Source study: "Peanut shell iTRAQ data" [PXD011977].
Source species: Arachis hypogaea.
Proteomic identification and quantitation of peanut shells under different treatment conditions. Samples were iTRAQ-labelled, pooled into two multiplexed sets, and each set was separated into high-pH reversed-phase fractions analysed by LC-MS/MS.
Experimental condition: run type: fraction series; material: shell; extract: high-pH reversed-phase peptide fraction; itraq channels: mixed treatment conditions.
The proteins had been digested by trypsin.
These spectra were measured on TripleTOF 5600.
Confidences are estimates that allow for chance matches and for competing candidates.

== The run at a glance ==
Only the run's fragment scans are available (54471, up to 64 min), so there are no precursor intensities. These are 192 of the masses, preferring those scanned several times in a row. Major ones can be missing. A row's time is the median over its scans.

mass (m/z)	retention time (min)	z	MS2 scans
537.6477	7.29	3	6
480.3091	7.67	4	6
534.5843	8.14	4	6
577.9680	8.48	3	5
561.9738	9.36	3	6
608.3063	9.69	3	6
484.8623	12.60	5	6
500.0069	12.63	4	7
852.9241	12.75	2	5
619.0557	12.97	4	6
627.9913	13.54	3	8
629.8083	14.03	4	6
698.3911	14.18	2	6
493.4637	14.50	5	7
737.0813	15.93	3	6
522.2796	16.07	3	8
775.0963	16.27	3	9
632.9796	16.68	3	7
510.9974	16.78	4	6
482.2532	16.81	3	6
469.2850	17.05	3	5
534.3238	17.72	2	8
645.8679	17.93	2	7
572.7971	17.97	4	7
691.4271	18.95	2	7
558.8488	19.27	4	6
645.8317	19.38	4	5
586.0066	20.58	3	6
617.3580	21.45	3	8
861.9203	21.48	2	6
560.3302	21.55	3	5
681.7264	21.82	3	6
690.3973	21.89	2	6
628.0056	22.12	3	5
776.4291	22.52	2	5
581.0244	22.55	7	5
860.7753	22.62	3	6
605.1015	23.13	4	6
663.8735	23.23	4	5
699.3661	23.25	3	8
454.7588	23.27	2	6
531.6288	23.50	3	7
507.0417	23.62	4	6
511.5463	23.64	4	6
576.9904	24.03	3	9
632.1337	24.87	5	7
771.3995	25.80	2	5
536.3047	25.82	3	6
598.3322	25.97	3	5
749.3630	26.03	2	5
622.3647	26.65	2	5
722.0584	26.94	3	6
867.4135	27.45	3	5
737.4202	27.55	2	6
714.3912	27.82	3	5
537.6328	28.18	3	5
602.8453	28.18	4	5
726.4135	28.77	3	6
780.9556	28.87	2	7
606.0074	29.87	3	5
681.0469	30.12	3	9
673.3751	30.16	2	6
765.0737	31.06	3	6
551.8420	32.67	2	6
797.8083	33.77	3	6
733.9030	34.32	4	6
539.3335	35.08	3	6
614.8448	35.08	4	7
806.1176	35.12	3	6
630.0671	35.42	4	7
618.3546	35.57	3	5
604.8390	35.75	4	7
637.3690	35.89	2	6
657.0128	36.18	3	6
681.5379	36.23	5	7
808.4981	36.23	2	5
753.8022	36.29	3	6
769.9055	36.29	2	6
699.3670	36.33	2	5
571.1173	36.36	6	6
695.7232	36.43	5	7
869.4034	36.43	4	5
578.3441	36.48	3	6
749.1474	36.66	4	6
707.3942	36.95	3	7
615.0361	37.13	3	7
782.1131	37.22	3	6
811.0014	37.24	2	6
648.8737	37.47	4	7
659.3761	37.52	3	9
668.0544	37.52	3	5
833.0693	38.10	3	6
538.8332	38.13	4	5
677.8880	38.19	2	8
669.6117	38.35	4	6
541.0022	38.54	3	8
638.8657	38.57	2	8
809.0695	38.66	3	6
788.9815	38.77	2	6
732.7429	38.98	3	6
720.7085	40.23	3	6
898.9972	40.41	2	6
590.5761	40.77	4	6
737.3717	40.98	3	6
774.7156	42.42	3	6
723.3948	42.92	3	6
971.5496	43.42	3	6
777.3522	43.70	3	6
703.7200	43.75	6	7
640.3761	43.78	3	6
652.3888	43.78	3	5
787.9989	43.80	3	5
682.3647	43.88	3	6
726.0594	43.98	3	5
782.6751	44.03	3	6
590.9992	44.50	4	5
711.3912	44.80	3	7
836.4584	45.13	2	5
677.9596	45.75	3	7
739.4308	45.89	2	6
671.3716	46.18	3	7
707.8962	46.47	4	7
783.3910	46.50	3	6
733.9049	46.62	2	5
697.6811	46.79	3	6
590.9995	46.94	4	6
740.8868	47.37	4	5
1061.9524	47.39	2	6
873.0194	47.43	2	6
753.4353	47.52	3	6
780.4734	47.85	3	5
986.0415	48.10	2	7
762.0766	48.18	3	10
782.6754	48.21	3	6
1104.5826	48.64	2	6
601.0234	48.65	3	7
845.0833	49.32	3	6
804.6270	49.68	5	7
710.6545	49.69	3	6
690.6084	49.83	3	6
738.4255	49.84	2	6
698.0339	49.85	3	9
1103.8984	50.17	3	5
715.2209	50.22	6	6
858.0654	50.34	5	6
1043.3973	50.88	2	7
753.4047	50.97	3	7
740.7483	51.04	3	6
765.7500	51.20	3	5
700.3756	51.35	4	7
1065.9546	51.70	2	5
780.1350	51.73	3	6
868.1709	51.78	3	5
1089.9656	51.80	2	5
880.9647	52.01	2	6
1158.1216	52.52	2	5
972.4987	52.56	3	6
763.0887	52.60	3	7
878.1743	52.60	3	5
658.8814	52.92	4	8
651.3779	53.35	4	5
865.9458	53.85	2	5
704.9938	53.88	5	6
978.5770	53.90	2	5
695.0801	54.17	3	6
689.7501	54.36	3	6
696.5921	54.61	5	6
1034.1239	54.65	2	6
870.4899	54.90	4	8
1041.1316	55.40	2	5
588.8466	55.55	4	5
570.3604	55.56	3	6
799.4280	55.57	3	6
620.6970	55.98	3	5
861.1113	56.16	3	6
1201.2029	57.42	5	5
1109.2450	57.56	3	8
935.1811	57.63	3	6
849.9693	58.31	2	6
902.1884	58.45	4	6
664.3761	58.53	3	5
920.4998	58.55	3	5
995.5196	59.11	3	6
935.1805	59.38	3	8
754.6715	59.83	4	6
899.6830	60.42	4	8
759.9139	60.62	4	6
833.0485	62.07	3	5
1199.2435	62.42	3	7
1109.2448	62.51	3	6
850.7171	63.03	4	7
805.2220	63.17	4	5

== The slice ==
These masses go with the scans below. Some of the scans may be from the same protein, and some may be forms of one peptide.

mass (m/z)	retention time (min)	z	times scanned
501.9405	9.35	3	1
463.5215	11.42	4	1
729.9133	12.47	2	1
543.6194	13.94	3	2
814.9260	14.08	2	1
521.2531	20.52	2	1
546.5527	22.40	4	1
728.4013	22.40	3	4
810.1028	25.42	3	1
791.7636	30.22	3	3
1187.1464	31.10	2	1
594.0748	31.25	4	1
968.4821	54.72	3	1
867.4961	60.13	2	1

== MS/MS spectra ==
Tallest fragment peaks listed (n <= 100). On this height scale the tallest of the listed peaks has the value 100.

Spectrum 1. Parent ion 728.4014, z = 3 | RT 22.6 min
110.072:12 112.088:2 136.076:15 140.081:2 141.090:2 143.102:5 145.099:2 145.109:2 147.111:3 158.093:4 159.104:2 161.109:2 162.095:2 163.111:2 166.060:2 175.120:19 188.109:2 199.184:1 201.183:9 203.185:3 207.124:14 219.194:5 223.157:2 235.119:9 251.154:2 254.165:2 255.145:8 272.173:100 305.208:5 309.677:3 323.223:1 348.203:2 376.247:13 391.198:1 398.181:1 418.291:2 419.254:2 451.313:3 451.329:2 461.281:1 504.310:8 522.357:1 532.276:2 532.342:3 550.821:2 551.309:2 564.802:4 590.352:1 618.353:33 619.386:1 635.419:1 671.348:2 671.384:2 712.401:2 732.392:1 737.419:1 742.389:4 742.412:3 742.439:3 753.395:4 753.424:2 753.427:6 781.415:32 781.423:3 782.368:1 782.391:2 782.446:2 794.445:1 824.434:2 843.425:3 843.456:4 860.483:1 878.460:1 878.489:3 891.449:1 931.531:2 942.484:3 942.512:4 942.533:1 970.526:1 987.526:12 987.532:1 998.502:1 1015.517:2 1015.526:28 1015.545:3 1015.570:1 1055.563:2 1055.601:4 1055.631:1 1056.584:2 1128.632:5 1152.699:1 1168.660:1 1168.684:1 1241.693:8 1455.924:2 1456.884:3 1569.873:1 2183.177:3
Shortlist: {"(+304.21)-AQNYPHILVTAGLNDPR": "99%"}
Peak labels:
110.072: imm(H)
112.088: imm(R-NH3)
136.076: imm(Y)
158.093: y1-NH3+
175.120: y1+
207.124: int. PH-CO
235.119: int. PH
255.145: y2-NH3+
272.173: y2+
348.203: int. PHI
376.247: b1+
398.181: int. YPH
504.310: b2+
564.802: b7++
590.352: a3+
618.353: b3+
671.348: y6+
712.401: b10-H2O++
742.389: y7+
753.424: a4+
781.415: b4+
843.425: y8+
878.460: b5+
942.512: y9+
987.532: a6+
998.502: b6-NH3+
1015.526: b6+
1055.601: y10+
1128.632: b7+
1168.660: y11+
1241.693: b8+
1569.873: b12+

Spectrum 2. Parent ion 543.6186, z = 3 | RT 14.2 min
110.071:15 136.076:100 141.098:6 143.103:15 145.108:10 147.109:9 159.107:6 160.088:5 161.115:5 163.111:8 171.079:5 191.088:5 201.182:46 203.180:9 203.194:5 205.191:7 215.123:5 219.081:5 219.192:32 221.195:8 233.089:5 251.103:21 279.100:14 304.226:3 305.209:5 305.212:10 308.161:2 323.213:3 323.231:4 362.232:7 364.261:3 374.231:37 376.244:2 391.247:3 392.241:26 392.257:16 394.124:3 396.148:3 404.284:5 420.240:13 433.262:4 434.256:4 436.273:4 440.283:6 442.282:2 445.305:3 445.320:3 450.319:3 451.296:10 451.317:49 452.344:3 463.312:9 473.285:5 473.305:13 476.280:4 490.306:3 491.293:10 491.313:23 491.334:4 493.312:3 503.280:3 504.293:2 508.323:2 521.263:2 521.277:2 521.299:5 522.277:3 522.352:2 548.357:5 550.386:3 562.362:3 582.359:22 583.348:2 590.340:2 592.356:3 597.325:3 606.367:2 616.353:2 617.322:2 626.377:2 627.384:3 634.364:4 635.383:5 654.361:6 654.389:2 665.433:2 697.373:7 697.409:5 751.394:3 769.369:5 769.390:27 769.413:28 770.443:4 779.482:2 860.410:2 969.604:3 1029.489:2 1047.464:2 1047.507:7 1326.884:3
Shortlist: {"(+304.21)-SVYDYDMK(+304.21)": "99%"}
Peak labels:
136.076: imm(Y)
305.212: tag ion
392.241: b1+
394.124: int. DYD
451.317: y1+
463.312: a2+
473.305: b2-H2O+
491.313: b2+
582.359: y2+
626.377: a3+
654.389: b3+
697.373: y3+
751.394: b4-H2O+
769.413: b4+
1029.489: b6-H2O+
1047.507: b6+

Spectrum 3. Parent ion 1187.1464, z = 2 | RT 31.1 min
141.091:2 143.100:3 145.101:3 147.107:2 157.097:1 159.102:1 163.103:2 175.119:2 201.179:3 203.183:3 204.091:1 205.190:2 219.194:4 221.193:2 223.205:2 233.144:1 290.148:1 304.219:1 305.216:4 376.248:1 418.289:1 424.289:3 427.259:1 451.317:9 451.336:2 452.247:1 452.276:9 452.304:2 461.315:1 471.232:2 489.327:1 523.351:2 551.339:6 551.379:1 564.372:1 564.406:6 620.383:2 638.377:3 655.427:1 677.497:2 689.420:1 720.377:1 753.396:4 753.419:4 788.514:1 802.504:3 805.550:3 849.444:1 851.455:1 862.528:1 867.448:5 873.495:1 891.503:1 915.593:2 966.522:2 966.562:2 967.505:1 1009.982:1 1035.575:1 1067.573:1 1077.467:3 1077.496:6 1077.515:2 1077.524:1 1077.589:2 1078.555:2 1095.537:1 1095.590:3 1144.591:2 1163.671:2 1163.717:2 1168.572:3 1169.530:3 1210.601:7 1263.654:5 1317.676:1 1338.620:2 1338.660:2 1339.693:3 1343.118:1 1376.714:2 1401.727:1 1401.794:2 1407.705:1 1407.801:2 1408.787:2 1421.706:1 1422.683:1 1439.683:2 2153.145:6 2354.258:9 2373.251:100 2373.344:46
Shortlist: {"(+304.21)-FVSDNVEDQTEQILK(+304.21)": "99%"}
Peak labels:
424.289: a1+
451.317: y1+
452.276: b1+
523.351: a2+
551.339: b2+
564.406: y2+
620.383: b3-H2O+
638.377: b3+
677.497: y3+
753.419: b4+
788.514: y4-NH3+
805.550: y4+
849.444: b5-H2O+
867.448: b5+
966.522: b6+
1078.555: b7-NH3+
1163.671: y7+
1210.601: b8+
1338.660: b9+
1421.706: b10-H2O+
1422.683: b10-NH3+
1439.683: b10+

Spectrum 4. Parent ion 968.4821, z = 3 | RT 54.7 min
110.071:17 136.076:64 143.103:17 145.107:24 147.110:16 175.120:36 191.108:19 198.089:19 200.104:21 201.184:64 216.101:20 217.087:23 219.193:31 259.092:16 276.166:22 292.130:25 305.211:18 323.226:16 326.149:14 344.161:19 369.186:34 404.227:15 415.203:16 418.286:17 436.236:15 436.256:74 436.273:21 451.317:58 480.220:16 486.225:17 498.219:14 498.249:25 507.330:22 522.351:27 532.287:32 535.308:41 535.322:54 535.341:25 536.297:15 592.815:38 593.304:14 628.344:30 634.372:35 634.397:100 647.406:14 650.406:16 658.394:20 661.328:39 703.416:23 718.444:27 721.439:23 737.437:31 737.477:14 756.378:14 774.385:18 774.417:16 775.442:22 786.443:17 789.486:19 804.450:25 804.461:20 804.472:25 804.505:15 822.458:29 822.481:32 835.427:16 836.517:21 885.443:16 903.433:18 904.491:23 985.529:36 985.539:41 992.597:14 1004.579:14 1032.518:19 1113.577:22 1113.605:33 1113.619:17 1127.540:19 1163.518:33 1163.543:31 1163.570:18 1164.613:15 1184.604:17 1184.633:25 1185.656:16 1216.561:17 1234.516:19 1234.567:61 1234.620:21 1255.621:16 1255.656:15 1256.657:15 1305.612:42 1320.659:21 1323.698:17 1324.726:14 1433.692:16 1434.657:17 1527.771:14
Shortlist: {"(+304.21)-MVVSTYQAASGAGAAAMEELEQQTR": "99%"}
Peak labels:
136.076: imm(Y)
175.120: y1+
198.089: int. ASG-H2O
200.104: int. AGA
216.101: int. ASG
276.166: y2+
404.227: y3+
436.256: b1+
507.330: a2+
532.287: y4+
535.322: b2+
634.397: b3+
661.328: y5+
703.416: b4-H2O+
774.417: y6+
804.461: b5-H2O+
822.481: b5+
885.443: y7-H2O+
985.529: b6+
1113.605: b7+
1163.543: y9+
1184.633: b8+
1216.561: y10-H2O+
1234.567: y10+
1255.656: b9+
1256.657: b9+ 13C
1305.612: y11+
1433.692: y13+
1527.771: b13+

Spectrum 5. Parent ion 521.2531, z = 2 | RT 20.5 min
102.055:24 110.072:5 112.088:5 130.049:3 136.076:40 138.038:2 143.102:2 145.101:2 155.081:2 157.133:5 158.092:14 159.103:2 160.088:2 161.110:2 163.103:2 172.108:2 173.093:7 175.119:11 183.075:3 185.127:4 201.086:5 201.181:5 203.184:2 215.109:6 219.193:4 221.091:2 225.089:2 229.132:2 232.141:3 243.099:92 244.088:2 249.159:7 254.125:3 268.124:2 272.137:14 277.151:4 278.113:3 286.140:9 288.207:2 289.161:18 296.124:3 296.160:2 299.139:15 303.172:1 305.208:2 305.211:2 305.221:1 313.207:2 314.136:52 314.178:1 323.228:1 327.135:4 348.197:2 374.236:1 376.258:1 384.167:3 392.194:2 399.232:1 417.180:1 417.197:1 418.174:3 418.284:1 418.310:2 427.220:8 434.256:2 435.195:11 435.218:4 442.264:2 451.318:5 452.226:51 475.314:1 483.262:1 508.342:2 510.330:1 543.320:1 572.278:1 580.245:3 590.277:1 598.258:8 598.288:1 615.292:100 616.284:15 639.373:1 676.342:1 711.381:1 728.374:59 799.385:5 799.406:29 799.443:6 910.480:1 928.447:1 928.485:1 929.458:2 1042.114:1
Shortlist: {"(+42.01)-AEALYYGGR": "99%"}
Peak labels:
102.055: imm(E)
112.088: imm(R-NH3)
136.076: imm(Y)
157.133: int. AL-CO
158.092: y1-NH3+
173.093: int. EA-CO
175.119: y1+
183.075: int. EA-H2O
185.127: int. AL
201.086: int. EA
221.091: int. YG
225.089: b2-H2O+
232.141: y2+
243.099: b2+
272.137: y3-NH3+
278.113: int. YGG
286.140: a3+
289.161: y3+
296.124: b3-H2O+
299.139: int. YY-CO
314.136: b3+
327.135: int. YY
427.220: b4+
435.195: y4-NH3+
452.226: y4+
572.278: b5-H2O+
590.277: b5+
598.258: y5-NH3+
615.292: y5+
728.374: y6+
799.406: y7+
928.447: y8+

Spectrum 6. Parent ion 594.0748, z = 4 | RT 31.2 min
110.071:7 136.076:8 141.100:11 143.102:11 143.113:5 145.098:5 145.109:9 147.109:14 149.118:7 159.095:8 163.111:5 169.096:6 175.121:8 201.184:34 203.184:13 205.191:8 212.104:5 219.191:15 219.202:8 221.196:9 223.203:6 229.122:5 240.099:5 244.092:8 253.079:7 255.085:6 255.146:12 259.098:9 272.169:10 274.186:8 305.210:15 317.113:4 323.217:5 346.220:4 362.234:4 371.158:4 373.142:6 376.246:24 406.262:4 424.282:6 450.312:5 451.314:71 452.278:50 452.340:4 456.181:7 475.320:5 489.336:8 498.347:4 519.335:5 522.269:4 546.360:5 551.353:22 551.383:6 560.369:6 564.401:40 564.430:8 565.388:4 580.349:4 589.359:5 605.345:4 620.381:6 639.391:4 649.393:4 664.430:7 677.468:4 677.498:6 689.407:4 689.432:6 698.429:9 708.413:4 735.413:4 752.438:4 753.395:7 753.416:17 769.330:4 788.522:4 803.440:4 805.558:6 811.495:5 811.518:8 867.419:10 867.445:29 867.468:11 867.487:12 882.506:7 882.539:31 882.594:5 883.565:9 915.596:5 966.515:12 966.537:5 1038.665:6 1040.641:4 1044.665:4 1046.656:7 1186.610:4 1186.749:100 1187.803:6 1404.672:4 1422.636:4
The same neutral mass as scan 3, in a different charge state and at about the same time. Shared peaks include that scan's b1+, b4+, b5+, b6+, y1+, y2+, y3+ and y4+.
Shortlist: {"(+304.21)-FVSDNVEDQTEQILK(+304.21)": "99%"}
Peak labels:
274.186: y2-NH3++
305.210: tag ion
424.282: a1+
451.314: y1+
452.278: b1+
551.353: b2+
564.401: y2+
620.381: b3-H2O+
677.498: y3+
753.416: b4+
788.522: y4-NH3+
805.558: y4+
867.445: b5+
966.515: b6+

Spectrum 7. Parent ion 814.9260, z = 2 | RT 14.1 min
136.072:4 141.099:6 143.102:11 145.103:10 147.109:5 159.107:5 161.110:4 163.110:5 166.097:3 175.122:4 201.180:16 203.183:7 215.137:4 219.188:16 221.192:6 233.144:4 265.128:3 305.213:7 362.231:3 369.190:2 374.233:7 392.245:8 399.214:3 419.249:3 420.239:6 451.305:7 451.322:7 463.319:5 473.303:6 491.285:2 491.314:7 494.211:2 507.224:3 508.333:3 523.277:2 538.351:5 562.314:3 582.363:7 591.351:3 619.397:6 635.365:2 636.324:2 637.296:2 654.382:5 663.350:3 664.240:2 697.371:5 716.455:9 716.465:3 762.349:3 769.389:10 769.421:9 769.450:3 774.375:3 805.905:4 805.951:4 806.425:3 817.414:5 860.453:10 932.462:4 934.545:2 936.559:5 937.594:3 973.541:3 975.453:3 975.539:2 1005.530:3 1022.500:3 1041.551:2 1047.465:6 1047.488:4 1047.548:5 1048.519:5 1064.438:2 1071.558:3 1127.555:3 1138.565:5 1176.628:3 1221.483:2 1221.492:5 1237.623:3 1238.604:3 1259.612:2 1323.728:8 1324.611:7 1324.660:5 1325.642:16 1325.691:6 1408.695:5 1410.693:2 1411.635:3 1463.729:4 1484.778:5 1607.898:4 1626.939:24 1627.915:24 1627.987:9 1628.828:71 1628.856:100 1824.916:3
The same neutral mass as scan 2, in a different charge state and at about the same time. The peaks in common include scan 2's b1+, b2+, b3+, b6+, y1+ and y2+.
Shortlist: {"(+304.21)-SVYDYDMK(+304.21)": "90%"}
Peak labels:
305.213: tag ion
392.245: b1+
451.322: y1+
463.319: a2+
473.303: b2-H2O+
491.314: b2+
582.363: y2+
654.382: b3+
769.389: b4+
806.425: p-NH3++
860.453: y4+
932.462: b5+
1047.488: b6+
1237.623: y7+
1628.856: p+

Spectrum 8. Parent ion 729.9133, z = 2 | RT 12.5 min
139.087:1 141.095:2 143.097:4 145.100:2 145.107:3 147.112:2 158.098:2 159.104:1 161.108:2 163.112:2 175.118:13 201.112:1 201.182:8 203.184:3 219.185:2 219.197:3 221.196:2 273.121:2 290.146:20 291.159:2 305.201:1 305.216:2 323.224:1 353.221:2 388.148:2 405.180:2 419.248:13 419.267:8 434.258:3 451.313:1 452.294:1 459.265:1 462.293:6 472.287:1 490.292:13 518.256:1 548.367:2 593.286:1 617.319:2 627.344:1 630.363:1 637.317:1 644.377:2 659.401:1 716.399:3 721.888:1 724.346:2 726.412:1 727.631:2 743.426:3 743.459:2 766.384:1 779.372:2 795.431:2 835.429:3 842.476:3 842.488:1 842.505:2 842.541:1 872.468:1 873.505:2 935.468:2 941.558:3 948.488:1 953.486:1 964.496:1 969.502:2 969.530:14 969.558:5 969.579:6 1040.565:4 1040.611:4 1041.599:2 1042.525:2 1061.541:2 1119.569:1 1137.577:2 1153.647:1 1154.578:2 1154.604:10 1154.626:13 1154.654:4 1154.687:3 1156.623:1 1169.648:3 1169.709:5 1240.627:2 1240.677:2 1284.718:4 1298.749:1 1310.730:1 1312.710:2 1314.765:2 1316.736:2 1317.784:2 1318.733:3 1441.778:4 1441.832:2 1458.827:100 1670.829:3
Shortlist: {"(+304.21)-NAPGVVVIDDR": "99%"}
Peak labels:
175.118: y1+
273.121: y2-NH3+
290.146: y2+
388.148: y3-NH3+
405.180: y3+
419.248: b1+
462.293: a2+
472.287: b2-H2O+
490.292: b2+
518.256: y4+
617.319: y5+
627.344: b4-NH3+
644.377: b4+
716.399: y6+
726.412: b5-NH3+
743.426: b5+
842.505: b6+
872.468: y8+
941.558: b7+
969.530: y9+
1040.565: y10+
1284.718: b10+

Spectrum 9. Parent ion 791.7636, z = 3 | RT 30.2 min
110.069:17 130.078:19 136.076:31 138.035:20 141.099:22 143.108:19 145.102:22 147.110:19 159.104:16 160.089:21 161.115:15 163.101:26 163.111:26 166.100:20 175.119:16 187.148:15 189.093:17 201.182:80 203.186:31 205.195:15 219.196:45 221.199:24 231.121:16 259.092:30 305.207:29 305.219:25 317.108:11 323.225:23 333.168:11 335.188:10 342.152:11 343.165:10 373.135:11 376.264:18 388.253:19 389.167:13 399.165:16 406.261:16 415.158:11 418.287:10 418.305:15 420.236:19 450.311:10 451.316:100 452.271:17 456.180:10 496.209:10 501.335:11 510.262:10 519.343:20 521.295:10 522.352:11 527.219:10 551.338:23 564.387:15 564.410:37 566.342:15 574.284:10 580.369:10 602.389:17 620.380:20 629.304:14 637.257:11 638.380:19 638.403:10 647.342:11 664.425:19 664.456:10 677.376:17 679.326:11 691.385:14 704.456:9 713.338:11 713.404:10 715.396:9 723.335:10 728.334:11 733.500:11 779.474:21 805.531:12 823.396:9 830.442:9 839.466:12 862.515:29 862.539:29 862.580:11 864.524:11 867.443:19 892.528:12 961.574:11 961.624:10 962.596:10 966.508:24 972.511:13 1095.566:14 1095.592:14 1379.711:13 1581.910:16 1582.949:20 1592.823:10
Same neutral mass as scan 6, at another charge. Recurring here: scan 6's b5+, b6+, y1+ and y2+.
Shortlist: {"(+304.21)-FVSDNVEDQTEQILK(+304.21)": "90%"}
Peak labels:
451.316: y1+
564.410: y2+
620.380: b3-H2O+
638.380: b3+
805.531: y4+
867.443: b5+
966.508: b6+
1095.566: b7+

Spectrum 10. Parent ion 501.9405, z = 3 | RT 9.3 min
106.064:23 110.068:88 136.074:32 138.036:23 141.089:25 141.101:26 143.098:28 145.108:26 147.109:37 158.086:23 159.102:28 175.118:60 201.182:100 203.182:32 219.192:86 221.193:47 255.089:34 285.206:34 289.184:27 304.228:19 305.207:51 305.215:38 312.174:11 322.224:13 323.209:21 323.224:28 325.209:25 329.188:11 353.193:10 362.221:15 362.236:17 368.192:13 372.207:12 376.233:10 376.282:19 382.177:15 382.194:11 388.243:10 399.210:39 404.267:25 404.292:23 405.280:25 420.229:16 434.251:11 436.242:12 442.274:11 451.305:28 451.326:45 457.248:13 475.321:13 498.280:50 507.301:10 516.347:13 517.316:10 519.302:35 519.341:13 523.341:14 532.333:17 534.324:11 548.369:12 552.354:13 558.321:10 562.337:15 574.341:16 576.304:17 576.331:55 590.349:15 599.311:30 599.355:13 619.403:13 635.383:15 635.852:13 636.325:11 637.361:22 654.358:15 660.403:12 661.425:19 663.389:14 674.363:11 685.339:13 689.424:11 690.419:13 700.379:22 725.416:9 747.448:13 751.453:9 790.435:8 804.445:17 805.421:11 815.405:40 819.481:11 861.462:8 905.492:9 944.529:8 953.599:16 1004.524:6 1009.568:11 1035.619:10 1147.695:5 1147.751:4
Shortlist: {"(+304.21)-VDGIDTTVSHR": "99%"}
Peak labels:
175.118: y1+
305.215: tag ion
312.174: y2+
376.282: a1+
382.177: y3-NH3+
399.210: y3+
498.280: y4+
519.302: b2+
558.321: b3-H2O+
576.331: b3+
661.425: a4+
689.424: b4+
700.379: y6+
804.445: b5+
815.405: y7+
905.492: b6+

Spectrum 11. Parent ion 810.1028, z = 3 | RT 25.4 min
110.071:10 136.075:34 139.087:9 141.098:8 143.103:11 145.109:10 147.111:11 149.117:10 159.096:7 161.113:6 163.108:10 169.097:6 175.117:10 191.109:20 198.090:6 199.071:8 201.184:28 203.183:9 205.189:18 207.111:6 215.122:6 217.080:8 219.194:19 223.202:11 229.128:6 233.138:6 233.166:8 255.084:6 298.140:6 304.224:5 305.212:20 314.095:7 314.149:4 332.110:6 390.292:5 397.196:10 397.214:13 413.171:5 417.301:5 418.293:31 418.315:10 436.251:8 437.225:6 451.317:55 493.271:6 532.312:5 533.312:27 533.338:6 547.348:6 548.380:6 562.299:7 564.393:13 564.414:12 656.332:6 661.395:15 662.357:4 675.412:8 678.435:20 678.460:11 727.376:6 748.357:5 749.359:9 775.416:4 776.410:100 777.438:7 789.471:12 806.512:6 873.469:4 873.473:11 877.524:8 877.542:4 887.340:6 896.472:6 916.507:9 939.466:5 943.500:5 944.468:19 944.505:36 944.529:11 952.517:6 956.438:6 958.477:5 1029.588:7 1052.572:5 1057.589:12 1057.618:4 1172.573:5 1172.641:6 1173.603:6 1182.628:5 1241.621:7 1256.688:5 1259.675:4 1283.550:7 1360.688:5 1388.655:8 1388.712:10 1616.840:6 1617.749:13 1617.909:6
Shortlist: {"(+304.21)-LDQDPALDSEYAQNLK(+304.21)": "99%"}
Peak labels:
136.075: imm(Y)
305.212: tag ion
314.149: int. AQN
332.110: int. DSE
418.293: b1+
451.317: y1+
564.393: y2+
661.395: b3+
678.435: y3+
776.410: b4+
789.471: y4-NH3+
806.512: y4+
873.469: b5+
877.542: y5+
916.507: a6+
939.466: y14-H2O++
944.505: b6+
1029.588: a7+
1057.589: b7+
1241.621: b9-H2O+
1256.688: y8+
1259.675: b9+
1388.712: b10+

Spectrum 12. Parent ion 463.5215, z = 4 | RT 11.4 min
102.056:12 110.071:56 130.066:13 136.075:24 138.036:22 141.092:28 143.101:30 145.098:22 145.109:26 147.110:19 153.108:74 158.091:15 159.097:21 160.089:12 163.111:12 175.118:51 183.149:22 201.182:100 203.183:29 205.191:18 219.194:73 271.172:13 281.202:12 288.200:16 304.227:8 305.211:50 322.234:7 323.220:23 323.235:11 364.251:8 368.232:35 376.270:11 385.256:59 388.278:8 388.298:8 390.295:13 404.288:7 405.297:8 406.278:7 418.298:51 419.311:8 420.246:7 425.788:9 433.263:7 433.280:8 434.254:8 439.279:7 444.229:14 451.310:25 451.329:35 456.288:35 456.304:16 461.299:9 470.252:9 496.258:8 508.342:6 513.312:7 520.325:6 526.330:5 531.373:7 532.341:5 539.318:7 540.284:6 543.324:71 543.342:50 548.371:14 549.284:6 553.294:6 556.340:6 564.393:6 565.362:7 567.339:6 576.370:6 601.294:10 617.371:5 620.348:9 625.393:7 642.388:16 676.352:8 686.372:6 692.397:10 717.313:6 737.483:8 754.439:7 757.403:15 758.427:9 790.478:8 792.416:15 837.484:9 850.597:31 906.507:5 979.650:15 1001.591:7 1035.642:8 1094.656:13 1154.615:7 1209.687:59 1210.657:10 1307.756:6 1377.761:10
Shortlist: {"(+304.21)-IK(+304.21)EDDVSAPLR": "99%"}
Peak labels:
102.056: imm(E)
158.091: y1-NH3+
175.118: y1+
271.172: y2-NH3+
288.200: y2+
305.211: tag ion
368.232: y3-NH3+
385.256: y3+
390.295: a1+
418.298: b1+
456.288: y4+
539.318: b4-NH3++
543.324: y5+
642.388: y6+
850.597: b2+
979.650: b3+
1094.656: b4+
1209.687: b5+
1377.761: b7-H2O+

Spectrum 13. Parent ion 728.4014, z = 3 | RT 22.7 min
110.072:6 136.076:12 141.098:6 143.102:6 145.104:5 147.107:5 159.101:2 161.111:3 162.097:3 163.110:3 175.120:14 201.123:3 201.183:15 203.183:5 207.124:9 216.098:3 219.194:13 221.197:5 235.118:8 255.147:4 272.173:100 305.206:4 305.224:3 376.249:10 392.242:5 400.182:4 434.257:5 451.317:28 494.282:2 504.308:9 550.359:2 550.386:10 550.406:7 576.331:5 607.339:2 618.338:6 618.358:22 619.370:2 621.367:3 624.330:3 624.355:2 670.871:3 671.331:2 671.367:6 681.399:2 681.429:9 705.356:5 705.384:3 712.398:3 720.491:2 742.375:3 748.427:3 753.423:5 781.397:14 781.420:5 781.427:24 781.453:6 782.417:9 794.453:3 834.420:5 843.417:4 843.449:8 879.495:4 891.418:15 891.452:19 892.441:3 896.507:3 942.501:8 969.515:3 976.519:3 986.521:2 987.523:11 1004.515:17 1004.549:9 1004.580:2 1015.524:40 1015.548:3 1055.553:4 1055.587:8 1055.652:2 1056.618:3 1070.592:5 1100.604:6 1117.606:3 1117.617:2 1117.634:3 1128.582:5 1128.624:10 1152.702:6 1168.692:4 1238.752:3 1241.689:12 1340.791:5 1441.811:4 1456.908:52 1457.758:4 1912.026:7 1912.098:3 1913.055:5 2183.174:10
Same precursor as scan 1 and at about the same time. The peaks in common include that scan's b7+, b8+, y1+, y2+, y7+, y8+, y9+ and y10+.
Shortlist: {"(+304.21)-AQNYPHILVTAGLNDPR": "99%"}
Peak labels:
110.072: imm(H)
136.076: imm(Y)
175.120: y1+
255.147: y2-NH3+
272.173: y2+
376.249: b1+
400.182: int. GLND
504.308: b2+
576.331: y11-NH3++
618.358: b3+
712.398: b10-H2O++
742.375: y7+
748.427: b11-NH3++
753.423: a4+
781.420: b4+
843.417: y8+
942.501: y9+
1015.524: b6+
1055.587: y10+
1128.624: b7+
1241.689: b8+
1441.811: b10+
1912.026: b15+

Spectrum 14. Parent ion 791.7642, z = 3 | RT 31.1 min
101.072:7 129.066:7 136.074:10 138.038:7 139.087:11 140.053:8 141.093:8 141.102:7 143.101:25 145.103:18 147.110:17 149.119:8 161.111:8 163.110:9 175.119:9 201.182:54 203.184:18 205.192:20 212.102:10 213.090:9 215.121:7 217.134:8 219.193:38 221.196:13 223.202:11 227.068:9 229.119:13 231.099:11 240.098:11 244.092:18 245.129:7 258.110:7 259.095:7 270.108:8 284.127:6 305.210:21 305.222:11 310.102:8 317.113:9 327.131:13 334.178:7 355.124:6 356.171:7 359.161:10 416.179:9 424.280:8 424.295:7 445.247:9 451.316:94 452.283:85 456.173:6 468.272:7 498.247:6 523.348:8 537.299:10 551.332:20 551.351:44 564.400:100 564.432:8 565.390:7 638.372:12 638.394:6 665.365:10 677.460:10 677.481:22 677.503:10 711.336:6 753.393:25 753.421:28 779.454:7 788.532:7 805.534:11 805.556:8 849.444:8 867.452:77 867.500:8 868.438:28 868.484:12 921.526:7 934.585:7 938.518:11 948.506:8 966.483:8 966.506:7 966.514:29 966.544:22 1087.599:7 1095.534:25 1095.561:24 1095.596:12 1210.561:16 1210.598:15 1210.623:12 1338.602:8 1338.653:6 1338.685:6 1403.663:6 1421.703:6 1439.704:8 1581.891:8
The same neutral mass as scan 6, in a different charge state and at about the same time. Recurring here: scan 6's b1+, b2+, b4+, b5+, b6+, y1+ and y2+.
Shortlist: {"(+304.21)-FVSDNVEDQTEQILK(+304.21)": "99%"}
Peak labels:
101.072: imm(Q)
229.119: int. VE
231.099: int. TE
240.098: int. EQ-H2O
244.092: int. DQ
258.110: int. EQ
305.210: tag ion
416.179: int. VSDN
424.280: a1+
451.316: y1+
452.283: b1+
523.348: a2+
551.351: b2+
564.400: y2+
638.372: b3+
677.481: y3+
753.421: b4+
788.532: y4-NH3+
805.534: y4+
849.444: b5-H2O+
867.452: b5+
868.438: y12++
934.585: y5+
938.518: a6+
948.506: b6-H2O+
966.514: b6+
1095.561: b7+
1210.598: b8+
1338.653: b9+
1421.703: b10-H2O+
1439.704: b10+

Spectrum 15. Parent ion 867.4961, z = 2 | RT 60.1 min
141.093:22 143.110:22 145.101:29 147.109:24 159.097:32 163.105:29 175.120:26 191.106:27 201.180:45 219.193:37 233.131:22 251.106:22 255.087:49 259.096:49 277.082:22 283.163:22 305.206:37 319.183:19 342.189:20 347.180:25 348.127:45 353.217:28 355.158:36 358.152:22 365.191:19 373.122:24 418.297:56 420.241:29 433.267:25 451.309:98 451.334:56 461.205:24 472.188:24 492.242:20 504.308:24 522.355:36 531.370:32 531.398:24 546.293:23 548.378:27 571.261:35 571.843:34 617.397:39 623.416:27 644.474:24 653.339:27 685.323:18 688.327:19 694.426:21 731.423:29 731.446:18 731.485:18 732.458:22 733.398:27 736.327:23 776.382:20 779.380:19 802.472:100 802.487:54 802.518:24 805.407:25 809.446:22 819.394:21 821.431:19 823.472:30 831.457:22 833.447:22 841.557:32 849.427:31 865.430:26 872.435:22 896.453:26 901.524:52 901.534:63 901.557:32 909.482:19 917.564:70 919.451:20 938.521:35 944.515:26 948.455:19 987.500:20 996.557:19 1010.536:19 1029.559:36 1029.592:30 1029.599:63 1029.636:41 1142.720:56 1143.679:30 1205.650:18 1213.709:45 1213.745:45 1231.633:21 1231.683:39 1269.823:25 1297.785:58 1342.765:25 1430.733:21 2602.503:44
Shortlist: {"(+304.21)-GAALNAVQIAEM(+15.99)LL": "90%"}
Peak labels:
433.267: b2+
504.308: b3+
617.397: b4+
731.446: b5+
802.472: b6+
833.447: y7+
901.534: b7+
1029.599: b8+
1213.709: b10+
1342.765: b11+

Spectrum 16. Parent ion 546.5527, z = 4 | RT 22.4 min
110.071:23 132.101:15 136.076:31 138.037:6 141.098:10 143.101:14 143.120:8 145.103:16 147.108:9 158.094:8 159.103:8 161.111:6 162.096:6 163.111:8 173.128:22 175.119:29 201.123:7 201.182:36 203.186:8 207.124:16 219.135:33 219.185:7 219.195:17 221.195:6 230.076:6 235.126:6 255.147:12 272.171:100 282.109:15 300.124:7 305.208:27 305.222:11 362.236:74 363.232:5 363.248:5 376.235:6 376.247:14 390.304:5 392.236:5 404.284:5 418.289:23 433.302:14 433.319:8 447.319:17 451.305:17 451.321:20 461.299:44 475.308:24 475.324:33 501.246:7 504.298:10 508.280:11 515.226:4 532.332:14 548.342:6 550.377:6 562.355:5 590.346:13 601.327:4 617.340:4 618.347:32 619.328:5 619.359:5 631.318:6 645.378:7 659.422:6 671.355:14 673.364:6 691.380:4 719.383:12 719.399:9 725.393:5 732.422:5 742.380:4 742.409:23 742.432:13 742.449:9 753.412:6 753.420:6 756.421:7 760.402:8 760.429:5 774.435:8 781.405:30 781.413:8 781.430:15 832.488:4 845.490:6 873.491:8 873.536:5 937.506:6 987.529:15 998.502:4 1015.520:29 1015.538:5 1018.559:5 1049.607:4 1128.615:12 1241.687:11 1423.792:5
Same neutral mass as scan 1, at another charge and at about the same time. The peaks in common include that scan's b4+, b6+, b7+, b8+, y1+, y2+, y6+ and y7+.
Shortlist: {"(+304.21)-AQNYPHILVTAGLNDPR": "99%"}
Peak labels:
110.071: imm(H)
136.076: imm(Y)
158.094: y1-NH3+
175.119: y1+
255.147: y2-NH3+
272.171: y2+
376.247: b1+
501.246: y4+
590.346: a3+
601.327: b3-NH3+
618.347: b3+
671.355: y6+
742.380: y7+
753.420: a4+
774.435: y14-H2O++
781.413: b4+
987.529: a6+
998.502: b6-NH3+
1015.520: b6+
1128.615: b7+
1241.687: b8+
1423.792: b10-H2O+

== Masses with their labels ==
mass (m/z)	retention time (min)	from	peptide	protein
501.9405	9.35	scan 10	(+304.21)-VDGIDTTVSHR	Prolyl endopeptidase (A0A444XV98)
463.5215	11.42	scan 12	(+304.21)-IK(+304.21)EDDVSAPLR	Prolyl endopeptidase (A0A444XV98)
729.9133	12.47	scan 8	(+304.21)-NAPGVVVIDDR	aspartate-semialdehyde dehydrogenase (A0A444ZU59)
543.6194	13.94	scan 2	(+304.21)-SVYDYDMK(+304.21)	Prolyl endopeptidase (A0A444XV98)
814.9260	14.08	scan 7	(+304.21)-SVYDYDMK(+304.21)	Prolyl endopeptidase (A0A444XV98)
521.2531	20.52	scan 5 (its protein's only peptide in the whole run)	(+42.01)-AEALYYGGR	Ahy_B10g105758 (or a close relative) (rests on one peptide)
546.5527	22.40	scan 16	(+304.21)-AQNYPHILVTAGLNDPR	Prolyl endopeptidase (A0A444XV98)
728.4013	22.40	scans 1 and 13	(+304.21)-AQNYPHILVTAGLNDPR	Prolyl endopeptidase (A0A444XV98)
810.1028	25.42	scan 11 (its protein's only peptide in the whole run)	(+304.21)-LDQDPALDSEYAQNLK(+304.21)	Peroxidase (A0A445BWX1) (rests on one peptide)
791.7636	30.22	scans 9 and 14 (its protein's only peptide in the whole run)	(+304.21)-FVSDNVEDQTEQILK(+304.21)	Perchloric acid soluble translation inhibitor protein (B4UWE2) (rests on one peptide)
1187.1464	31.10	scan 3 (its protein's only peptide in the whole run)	(+304.21)-FVSDNVEDQTEQILK(+304.21)	Perchloric acid soluble translation inhibitor protein (B4UWE2) (rests on one peptide)
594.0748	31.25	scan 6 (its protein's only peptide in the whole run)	(+304.21)-FVSDNVEDQTEQILK(+304.21)	Perchloric acid soluble translation inhibitor protein (B4UWE2) (rests on one peptide)
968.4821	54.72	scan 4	(+304.21)-MVVSTYQAASGAGAAAMEELEQQTR	aspartate-semialdehyde dehydrogenase (A0A444ZU59)
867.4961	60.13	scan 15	(+304.21)-GAALNAVQIAEM(+15.99)LL	aspartate-semialdehyde dehydrogenase (A0A444ZU59)

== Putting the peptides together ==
- Scans 1, 2, 7, 10, 12, 13 and 16: 4 peptides of Prolyl endopeptidase (Ahy_B09g099617, A0A444XV98). These scans cover residues 139-149, 350-360, 477-484 and 695-711 of its 776 residues.
- Scans 4, 8 and 15: 3 peptides of aspartate-semialdehyde dehydrogenase (Ahy_B03g062443, A0A444ZU59). These scans cover residues 192-216, 307-317 and 363-376 of its 376 residues.